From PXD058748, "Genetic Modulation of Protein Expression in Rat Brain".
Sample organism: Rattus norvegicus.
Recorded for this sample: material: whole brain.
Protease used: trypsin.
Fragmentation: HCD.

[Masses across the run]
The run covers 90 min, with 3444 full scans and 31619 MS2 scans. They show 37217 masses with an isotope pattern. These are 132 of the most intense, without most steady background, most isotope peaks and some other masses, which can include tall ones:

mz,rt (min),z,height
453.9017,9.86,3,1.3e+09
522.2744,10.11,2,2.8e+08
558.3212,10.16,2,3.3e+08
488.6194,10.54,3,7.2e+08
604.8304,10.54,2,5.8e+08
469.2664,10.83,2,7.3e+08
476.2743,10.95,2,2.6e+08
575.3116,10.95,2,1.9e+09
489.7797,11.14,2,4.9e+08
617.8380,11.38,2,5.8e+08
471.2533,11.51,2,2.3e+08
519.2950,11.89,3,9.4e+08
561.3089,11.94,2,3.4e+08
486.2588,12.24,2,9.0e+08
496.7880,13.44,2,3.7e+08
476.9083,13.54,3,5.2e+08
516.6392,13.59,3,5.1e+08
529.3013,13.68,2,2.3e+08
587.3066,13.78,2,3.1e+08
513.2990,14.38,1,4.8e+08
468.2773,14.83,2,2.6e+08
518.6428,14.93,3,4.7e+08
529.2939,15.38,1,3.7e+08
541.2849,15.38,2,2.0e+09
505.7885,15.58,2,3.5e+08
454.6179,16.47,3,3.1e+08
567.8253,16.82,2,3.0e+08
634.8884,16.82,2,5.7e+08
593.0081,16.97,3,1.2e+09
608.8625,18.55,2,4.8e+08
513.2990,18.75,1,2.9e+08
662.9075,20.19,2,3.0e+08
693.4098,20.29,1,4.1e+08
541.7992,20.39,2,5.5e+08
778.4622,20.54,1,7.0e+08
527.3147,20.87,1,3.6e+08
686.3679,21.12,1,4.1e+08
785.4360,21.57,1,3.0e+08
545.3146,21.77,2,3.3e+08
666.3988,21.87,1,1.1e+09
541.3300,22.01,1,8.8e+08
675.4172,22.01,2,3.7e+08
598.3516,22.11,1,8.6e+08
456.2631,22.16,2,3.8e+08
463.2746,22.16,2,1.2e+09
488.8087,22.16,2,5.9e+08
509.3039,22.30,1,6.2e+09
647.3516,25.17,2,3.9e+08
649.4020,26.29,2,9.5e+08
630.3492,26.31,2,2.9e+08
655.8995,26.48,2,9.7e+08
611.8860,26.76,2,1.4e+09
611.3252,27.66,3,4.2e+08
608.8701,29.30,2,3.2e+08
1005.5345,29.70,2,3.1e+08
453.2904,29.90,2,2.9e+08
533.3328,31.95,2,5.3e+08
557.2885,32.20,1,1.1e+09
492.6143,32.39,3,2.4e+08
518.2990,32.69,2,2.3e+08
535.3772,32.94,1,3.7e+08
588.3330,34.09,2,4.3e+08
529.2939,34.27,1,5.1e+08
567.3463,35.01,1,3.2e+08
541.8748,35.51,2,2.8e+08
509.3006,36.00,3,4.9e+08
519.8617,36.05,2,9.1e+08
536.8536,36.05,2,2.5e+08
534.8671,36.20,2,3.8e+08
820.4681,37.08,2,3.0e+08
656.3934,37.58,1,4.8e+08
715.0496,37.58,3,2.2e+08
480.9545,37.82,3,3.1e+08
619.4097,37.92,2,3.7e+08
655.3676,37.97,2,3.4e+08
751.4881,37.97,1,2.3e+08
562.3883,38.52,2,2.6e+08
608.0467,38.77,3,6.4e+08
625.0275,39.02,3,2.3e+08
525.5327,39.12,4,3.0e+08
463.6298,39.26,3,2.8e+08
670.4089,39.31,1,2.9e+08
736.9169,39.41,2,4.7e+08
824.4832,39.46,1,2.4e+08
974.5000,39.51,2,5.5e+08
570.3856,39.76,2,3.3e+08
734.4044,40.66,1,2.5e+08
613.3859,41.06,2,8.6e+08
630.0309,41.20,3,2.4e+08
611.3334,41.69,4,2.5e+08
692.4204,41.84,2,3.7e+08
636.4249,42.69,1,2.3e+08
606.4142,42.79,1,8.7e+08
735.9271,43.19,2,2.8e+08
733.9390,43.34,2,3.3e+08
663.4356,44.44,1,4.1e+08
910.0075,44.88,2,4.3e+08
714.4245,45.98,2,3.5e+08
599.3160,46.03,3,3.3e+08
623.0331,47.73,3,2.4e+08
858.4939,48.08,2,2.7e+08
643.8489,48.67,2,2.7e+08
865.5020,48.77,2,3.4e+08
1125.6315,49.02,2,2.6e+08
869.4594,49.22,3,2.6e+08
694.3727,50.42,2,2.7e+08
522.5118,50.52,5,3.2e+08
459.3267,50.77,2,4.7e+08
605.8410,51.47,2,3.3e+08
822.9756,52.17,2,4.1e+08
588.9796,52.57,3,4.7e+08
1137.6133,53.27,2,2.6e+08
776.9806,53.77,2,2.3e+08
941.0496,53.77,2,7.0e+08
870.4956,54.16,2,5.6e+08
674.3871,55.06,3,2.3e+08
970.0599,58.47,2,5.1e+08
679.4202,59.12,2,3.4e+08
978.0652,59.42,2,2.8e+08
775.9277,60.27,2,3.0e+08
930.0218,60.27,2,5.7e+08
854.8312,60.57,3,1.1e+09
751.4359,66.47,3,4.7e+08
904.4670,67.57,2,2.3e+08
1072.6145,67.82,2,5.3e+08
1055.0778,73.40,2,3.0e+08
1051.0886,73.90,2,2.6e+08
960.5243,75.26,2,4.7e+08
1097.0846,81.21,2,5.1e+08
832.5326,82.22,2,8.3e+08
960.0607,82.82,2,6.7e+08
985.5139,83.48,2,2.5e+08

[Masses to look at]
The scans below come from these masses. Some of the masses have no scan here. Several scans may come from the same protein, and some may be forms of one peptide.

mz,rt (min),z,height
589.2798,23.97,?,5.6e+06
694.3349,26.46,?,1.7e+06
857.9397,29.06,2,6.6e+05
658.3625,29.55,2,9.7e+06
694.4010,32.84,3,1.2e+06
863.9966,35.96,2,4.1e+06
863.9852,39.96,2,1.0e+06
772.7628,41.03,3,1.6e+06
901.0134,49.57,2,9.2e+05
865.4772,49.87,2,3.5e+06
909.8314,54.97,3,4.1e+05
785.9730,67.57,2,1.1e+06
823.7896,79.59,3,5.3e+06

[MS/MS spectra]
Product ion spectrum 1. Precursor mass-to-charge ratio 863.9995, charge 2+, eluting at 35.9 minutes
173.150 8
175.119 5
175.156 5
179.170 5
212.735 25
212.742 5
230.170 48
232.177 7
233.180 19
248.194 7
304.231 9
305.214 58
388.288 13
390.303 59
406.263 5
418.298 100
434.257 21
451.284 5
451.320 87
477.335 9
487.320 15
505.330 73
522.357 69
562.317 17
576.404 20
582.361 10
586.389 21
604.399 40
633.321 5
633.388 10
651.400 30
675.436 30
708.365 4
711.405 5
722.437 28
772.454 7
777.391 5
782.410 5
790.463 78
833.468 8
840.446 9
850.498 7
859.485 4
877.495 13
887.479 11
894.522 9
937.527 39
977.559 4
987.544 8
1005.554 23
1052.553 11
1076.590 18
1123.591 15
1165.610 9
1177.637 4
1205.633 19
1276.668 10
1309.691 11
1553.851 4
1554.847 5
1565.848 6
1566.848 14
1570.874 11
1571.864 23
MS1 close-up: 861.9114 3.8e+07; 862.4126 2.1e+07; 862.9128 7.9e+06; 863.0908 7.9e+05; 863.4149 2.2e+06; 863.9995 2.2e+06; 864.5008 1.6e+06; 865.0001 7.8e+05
Assignments: 305.21 = whole tag, 390.30 = a1, 418.30 = b1, 451.32 = y1, 477.34 = a2, 487.32 = b2-H2O, 505.33 = b2, 522.36 = y2, 576.40 = a3, 586.39 = b3-H2O, 604.40 = b3, 633.39 = y3-H2O, 651.40 = y3, 675.44 = b4, 722.44 = y4, 772.45 = b5-H2O, 790.46 = b5, 833.47 = y5-NH3, 850.50 = y5, 859.49 = b6-H2O, 877.50 = b6, 937.53 = y6, 977.56 = a7, 987.54 = b7-H2O, 1005.55 = b7, 1052.55 = y7, 1076.59 = b8, 1123.59 = y8, 1177.64 = a9, 1205.63 = b9, 1276.67 = b10, 1309.69 = y10
Peptide call: (tmtpro)-LSVADSQAEAK(tmtpro)
Confidence: strong

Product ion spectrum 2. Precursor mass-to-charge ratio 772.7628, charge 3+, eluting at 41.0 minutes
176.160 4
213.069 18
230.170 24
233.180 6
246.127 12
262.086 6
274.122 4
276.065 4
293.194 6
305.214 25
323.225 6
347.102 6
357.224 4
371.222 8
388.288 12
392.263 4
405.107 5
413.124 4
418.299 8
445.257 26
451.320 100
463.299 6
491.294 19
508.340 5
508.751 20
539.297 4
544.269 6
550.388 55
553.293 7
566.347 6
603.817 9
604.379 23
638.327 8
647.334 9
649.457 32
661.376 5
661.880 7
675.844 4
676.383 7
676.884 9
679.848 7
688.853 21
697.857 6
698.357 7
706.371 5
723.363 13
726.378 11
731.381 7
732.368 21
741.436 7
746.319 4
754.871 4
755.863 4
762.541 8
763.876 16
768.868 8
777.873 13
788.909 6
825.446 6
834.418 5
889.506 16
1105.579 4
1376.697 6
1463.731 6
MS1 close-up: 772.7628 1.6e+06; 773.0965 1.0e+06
Assignments: 246.13 = internal C(cam)I-CO, 262.09 = internal TC(cam), 274.12 = internal C(cam)I, 305.21 = whole tag, 323.23 = b3++, 418.30 = b1, 445.26 = b5++, 451.32 = y1, 550.39 = y2, 553.29 = b7++, 603.82 = b8++, 638.33 = b9-H2O++, 647.33 = b9++, 649.46 = y3, 688.85 = b10-H2O++, 697.86 = b10++, 698.36 = b10++ iso1, 762.54 = y4, 768.87 = b11-H2O++, 777.87 = b11++, 834.42 = b12++, 889.51 = b5, 1105.58 = b7, 1376.70 = b10-H2O
Peptide call: (tmtpro)-IRAEDSETSTC(cam)IVVK(tmtpro)
Confidence: very strong

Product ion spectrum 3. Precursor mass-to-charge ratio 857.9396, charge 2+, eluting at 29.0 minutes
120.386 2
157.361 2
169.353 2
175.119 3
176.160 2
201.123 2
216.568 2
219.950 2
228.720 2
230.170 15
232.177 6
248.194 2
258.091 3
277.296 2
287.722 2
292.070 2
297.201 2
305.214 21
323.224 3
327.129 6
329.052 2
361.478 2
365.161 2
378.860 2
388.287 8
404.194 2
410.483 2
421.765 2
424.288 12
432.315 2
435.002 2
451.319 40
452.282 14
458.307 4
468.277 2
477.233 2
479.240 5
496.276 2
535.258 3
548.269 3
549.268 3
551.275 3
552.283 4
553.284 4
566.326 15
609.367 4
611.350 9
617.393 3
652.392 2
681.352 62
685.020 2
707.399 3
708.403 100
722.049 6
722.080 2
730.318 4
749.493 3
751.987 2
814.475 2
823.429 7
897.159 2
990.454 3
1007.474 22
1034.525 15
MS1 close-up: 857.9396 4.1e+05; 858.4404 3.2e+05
Assignments: 258.09 = internal PC(cam), 305.21 = whole tag, 327.13 = internal NDP, 424.29 = a1, 451.32 = y1, 452.28 = b1, 566.33 = b2, 611.35 = y2, 681.35 = b3, 708.40 = y3, 823.43 = y4, 990.45 = b6-NH3, 1007.47 = b6, 1034.53 = y6
Peptide call: (tmtpro)-FNDPNDPC(cam)K(tmtpro)
Confidence: very strong

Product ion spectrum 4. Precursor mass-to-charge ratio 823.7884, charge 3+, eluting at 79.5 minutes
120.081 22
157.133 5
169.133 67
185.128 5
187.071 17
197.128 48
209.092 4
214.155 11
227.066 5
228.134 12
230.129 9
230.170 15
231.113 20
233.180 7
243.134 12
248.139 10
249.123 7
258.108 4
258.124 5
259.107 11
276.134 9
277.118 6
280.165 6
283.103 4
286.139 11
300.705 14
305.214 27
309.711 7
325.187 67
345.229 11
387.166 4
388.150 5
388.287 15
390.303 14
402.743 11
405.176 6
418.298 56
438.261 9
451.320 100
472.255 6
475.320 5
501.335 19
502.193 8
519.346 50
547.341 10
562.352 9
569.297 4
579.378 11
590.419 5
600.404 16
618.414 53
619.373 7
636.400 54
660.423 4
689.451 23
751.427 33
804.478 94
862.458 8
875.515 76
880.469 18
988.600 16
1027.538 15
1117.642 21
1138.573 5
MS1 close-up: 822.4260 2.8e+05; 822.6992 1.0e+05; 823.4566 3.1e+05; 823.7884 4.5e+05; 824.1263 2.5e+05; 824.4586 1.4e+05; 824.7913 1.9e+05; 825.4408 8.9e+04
Assignments: 120.08 = F immonium, 157.13 = internal AL-CO, 169.13 = internal PV-CO, 185.13 = internal AL, 187.07 = internal AD, 197.13 = internal PV, 228.13 = internal VQ, 243.13 = internal LE, 248.14 = internal QF-CO, 249.12 = internal FE-CO, 258.11 = internal ADA, 259.11 = internal FE-H2O, 276.13 = internal QF, 277.12 = internal FE, 286.14 = internal VAD, 305.21 = whole tag, 325.19 = internal PVQ, 387.17 = internal QFE-H2O, 390.30 = a1, 405.18 = internal QFE, 418.30 = b1, 451.32 = y1, 472.26 = internal PVQF, 501.34 = b2-H2O, 519.35 = b2, 562.35 = y2-NH3, 569.30 = y7-H2O++, 579.38 = y2, 590.42 = a3, 600.40 = b3-H2O, 618.41 = b3, 619.37 = y3-NH3, 636.40 = y3, 689.45 = b4, 751.43 = y4, 804.48 = b5, 862.46 = y5-H2O, 875.52 = b6, 880.47 = y5, 988.60 = b7, 1027.54 = y6, 1117.64 = b8, 1138.57 = y7-NH3
Peptide call: (tmtpro)-LTVADALEPVQFEDGQK(tmtpro) at M+1
Confidence: strong

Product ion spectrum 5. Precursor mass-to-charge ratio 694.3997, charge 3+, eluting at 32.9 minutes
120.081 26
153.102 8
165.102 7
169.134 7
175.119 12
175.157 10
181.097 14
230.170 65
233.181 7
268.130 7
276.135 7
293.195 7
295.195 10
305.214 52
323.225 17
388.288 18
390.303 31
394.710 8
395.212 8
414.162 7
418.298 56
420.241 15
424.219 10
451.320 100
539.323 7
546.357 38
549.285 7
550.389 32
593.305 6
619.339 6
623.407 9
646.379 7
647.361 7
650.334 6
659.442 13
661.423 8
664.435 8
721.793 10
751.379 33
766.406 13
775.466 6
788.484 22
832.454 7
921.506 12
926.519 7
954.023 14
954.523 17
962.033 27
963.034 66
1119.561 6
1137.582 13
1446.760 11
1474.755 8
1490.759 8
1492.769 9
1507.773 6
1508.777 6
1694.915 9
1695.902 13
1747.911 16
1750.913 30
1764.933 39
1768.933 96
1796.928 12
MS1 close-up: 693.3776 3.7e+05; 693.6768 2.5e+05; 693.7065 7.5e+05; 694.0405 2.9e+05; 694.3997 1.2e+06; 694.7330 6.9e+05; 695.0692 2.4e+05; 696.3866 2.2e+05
Assignments: 305.21 = whole tag, 390.30 = a1, 418.30 = b1, 451.32 = y1, 539.32 = y6++, 546.36 = b2, 550.39 = y2, 647.36 = y8++, 659.44 = b3, 664.44 = y3, 766.41 = b10++, 775.47 = y4-NH3, 788.48 = b4, 832.45 = y11++
Peptide call: (tmtpro)-LQLESEREQNVK(tmtpro)
Confidence: very strong

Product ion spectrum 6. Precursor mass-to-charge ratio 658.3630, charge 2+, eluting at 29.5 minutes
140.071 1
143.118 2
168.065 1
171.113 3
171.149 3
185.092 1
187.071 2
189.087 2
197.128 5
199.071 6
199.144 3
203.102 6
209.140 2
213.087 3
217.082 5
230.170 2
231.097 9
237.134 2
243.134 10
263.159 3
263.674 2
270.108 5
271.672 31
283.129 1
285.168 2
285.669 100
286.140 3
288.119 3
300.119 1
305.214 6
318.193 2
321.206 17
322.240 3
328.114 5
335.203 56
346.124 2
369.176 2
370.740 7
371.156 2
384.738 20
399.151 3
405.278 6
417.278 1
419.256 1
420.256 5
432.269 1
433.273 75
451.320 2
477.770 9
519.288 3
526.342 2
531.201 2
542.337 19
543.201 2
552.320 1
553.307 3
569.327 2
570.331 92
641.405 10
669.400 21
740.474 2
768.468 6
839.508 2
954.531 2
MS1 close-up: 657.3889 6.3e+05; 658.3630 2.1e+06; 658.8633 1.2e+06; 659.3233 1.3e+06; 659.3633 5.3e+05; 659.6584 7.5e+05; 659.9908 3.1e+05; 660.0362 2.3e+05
Assignments: 143.12 = internal VA-CO, 171.11 = internal VA, 171.15 = internal VV-CO, 187.07 = internal AD, 189.09 = internal DT-CO, 199.07 = internal DT-H2O, 199.14 = internal VV, 203.10 = internal TE-CO, 209.14 = internal HV-CO, 213.09 = internal TE-H2O, 217.08 = internal DT, 231.10 = internal TE, 237.13 = internal HV, 243.13 = y2-H2O, 270.11 = internal ADT-H2O, 286.14 = internal VAD, 288.12 = internal ADT, 305.21 = whole tag, 328.11 = internal DTE-H2O, 346.12 = internal DTE, 384.74 = b4++, 405.28 = a1, 420.26 = b5++, 433.27 = b1, 477.77 = b6++, 519.29 = b7-H2O++, 542.34 = a2, 552.32 = b2-H2O, 553.31 = b2-NH3, 570.33 = b2, 641.41 = a3, 669.40 = b3, 740.47 = a4, 768.47 = b4, 839.51 = b5, 954.53 = b6
Peptide call: (tmtpro)-QHVVADTEL
Confidence: strong

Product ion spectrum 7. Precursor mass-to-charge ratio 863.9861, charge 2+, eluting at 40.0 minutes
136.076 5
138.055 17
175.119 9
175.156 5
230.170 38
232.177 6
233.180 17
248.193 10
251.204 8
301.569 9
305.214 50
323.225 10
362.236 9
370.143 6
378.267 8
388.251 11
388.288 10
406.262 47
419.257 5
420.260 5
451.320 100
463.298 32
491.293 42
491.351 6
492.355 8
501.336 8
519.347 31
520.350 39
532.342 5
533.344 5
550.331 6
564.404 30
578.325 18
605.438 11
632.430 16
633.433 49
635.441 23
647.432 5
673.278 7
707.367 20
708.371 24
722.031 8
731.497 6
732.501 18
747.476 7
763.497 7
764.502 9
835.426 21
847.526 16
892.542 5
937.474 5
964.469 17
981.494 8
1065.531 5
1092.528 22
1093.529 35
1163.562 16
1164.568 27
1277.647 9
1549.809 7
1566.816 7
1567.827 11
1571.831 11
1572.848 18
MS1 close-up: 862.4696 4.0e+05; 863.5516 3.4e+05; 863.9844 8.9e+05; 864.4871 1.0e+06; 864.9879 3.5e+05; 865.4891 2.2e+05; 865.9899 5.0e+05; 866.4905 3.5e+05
Assignments: 305.21 = whole tag, 451.32 = y1, 463.30 = a1, 491.29 = b1, 550.33 = a2, 564.40 = y2, 578.33 = b2, 635.44 = y3, 707.37 = b3, 763.50 = y4, 835.43 = b4, 892.54 = y5, 964.47 = b5, 1092.53 = b6, 1163.56 = b7
Peptide call: (tmtpro)-WSEQEQAIK(tmtpro)
Confidence: very strong

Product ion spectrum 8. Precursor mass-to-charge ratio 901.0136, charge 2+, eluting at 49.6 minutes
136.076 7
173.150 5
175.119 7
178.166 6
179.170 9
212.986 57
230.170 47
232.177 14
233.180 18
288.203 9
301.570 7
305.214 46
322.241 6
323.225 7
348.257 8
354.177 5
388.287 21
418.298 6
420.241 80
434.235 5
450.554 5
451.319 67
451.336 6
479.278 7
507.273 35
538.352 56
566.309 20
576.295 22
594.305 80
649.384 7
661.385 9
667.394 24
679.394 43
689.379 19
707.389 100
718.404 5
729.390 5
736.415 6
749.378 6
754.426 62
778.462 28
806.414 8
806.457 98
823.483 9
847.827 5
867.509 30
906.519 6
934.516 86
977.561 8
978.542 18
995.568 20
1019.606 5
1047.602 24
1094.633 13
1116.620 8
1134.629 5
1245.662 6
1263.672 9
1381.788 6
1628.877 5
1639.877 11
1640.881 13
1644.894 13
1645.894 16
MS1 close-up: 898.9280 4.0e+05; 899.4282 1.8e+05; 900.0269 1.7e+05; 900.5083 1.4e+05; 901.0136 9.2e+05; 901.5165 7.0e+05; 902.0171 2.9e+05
Assignments: 305.21 = whole tag, 420.24 = b1, 451.32 = y1, 479.28 = a2, 507.27 = b2, 538.35 = y2, 566.31 = a3, 576.30 = b3-H2O, 594.31 = b3, 649.38 = y3-H2O, 667.39 = y3, 679.39 = a4, 689.38 = b4-H2O, 707.39 = b4, 736.42 = y4-H2O, 754.43 = y4, 778.46 = a5, 806.46 = b5, 867.51 = y5, 906.52 = a6, 934.52 = b6, 977.56 = y6-H2O, 978.54 = y6-NH3, 995.57 = y6, 1019.61 = a7, 1047.60 = b7, 1094.63 = y7, 1116.62 = b8-H2O, 1134.63 = b8, 1245.66 = b9-H2O, 1263.67 = b9, 1381.79 = y10
Peptide call: (tmtpro)-DSSLVQLSESK(tmtpro)
Confidence: very strong

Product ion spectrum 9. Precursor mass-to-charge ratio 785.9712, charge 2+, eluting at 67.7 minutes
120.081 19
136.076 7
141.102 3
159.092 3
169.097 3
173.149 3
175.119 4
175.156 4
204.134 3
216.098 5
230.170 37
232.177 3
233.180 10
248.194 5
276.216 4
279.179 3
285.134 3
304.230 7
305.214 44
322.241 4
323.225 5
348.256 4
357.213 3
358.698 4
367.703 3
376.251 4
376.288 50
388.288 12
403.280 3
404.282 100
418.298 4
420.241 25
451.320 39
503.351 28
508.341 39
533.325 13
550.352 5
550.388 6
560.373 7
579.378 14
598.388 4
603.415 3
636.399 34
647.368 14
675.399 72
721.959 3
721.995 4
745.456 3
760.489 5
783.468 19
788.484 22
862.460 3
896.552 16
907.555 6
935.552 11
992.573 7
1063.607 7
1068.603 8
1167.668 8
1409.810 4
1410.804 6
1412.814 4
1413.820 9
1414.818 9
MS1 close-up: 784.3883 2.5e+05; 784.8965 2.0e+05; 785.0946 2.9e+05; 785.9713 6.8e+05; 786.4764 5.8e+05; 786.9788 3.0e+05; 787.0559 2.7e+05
Assignments: 120.08 = F immonium, 305.21 = whole tag, 376.29 = a1, 404.28 = b1, 451.32 = y1, 503.35 = b2, 508.34 = y2, 560.37 = b3, 579.38 = y3, 636.40 = y4, 675.40 = b4, 760.49 = a5, 783.47 = y5, 788.48 = b5, 896.55 = y6, 907.56 = a6, 935.55 = b6, 992.57 = b7, 1063.61 = b8, 1068.60 = y8, 1167.67 = y9
Peptide call: (tmtpro)-VVGDLFGAGK(tmtpro)
Confidence: strong

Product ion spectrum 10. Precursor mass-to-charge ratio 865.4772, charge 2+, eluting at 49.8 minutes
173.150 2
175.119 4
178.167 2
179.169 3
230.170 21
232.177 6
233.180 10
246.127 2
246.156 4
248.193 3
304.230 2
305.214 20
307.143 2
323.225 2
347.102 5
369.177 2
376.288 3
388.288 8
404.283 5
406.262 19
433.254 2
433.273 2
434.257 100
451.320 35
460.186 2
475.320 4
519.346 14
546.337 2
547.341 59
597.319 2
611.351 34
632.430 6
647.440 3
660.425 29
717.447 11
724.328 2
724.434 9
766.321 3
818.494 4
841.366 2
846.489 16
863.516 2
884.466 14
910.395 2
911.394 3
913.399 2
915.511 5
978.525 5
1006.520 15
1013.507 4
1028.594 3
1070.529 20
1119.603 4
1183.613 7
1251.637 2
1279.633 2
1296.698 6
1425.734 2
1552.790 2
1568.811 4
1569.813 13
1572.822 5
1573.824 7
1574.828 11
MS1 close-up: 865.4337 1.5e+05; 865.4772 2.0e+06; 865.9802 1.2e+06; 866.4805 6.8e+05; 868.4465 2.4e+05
Assignments: 305.21 = whole tag, 347.10 = internal GEC(cam), 406.26 = a1, 434.26 = b1, 451.32 = y1, 460.19 = internal IGEC(cam), 519.35 = a2, 547.34 = b2, 611.35 = y2, 632.43 = a3, 660.43 = b3, 717.45 = b4, 724.43 = y3, 818.49 = a5, 846.49 = b5, 884.47 = y4, 978.53 = a6, 1006.52 = b6, 1013.51 = y5, 1070.53 = y6, 1119.60 = b7, 1183.61 = y7, 1251.64 = a8, 1279.63 = b8, 1296.70 = y8
Peptide call: (tmtpro)-EIIGEC(cam)IC(cam)K(tmtpro)
Confidence: very strong

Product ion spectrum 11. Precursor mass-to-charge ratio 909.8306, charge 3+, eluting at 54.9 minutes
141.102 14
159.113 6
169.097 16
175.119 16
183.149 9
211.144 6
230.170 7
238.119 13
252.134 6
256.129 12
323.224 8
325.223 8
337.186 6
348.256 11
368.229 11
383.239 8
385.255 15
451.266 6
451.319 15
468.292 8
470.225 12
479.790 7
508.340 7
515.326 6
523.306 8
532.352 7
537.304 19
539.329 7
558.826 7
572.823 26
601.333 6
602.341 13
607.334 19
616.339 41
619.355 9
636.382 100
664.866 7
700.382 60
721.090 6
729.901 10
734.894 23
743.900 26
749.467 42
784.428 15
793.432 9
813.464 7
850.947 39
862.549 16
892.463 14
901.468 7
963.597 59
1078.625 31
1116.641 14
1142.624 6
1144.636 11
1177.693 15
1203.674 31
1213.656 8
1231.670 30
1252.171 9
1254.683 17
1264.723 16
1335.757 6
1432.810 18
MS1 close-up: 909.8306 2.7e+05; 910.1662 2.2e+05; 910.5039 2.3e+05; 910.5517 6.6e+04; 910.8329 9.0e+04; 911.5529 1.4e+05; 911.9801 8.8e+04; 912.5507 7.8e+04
Assignments: 141.10 = internal PA-CO, 169.10 = internal PA, 175.12 = y1, 183.15 = internal LP-CO, 211.14 = internal LP, 238.12 = internal ASP-H2O, 256.13 = internal ASP, 348.26 = a1, 368.23 = y3-NH3, 385.26 = y3, 468.29 = y4-CH4SO, 470.23 = internal PASVD, 515.33 = b2-NH3, 532.35 = b2, 537.30 = b8++, 539.33 = y5-CH4SO, 572.82 = b9++, 607.33 = b10-H2O++, 616.34 = b10++, 636.38 = y6-CH4SO, 664.87 = b11++, 700.38 = y6, 734.89 = b13-H2O++, 743.90 = b13++, 749.47 = y7-CH4SO, 784.43 = b14-H2O++, 793.43 = b14++, 813.46 = y7, 850.95 = b15++, 862.55 = y8-CH4SO, 892.46 = b16-H2O++, 901.47 = b16++, 963.60 = y9-CH4SO, 1078.63 = y10-CH4SO, 1116.64 = a9, 1142.62 = y10, 1144.64 = b9, 1177.69 = y11-CH4SO, 1203.67 = a10, 1213.66 = b10-H2O, 1231.67 = b10, 1264.72 = y12-CH4SO, 1335.76 = y13-CH4SO, 1432.81 = y14-CH4SO
Peptide call: (tmtpro)-ARPAAQSSASPASVDTLLPAM(ox)PLR
Confidence: very strong

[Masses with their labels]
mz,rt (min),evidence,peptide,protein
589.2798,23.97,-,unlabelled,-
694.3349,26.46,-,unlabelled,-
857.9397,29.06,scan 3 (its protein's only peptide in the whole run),(tmtpro)-FNDPNDPC(cam)K(tmtpro),Supv3l1 (rests on one peptide)
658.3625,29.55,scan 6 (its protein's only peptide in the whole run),(tmtpro)-QHVVADTEL,Cd34 (rests on one peptide)
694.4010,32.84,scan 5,(tmtpro)-LQLESEREQNVK(tmtpro),Mia3
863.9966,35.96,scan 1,(tmtpro)-LSVADSQAEAK(tmtpro),Gcn1
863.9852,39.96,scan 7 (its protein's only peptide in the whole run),(tmtpro)-WSEQEQAIK(tmtpro),Ptpdc1 (rests on one peptide)
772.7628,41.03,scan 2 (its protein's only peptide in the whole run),(tmtpro)-IRAEDSETSTC(cam)IVVK(tmtpro),Prepl (rests on one peptide)
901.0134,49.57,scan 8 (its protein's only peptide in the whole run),(tmtpro)-DSSLVQLSESK(tmtpro),Calcoco1 (rests on one peptide)
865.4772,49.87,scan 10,(tmtpro)-EIIGEC(cam)IC(cam)K(tmtpro),Wnk2
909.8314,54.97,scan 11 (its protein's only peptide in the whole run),(tmtpro)-ARPAAQSSASPASVDTLLPAM(ox)PLR,Cep170b (rests on one peptide)
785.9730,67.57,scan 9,(tmtpro)-VVGDLFGAGK(tmtpro),Mtr
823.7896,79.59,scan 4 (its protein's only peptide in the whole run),(tmtpro)-LTVADALEPVQFEDGQK(tmtpro) at M+1,Prkar1a (rests on one peptide)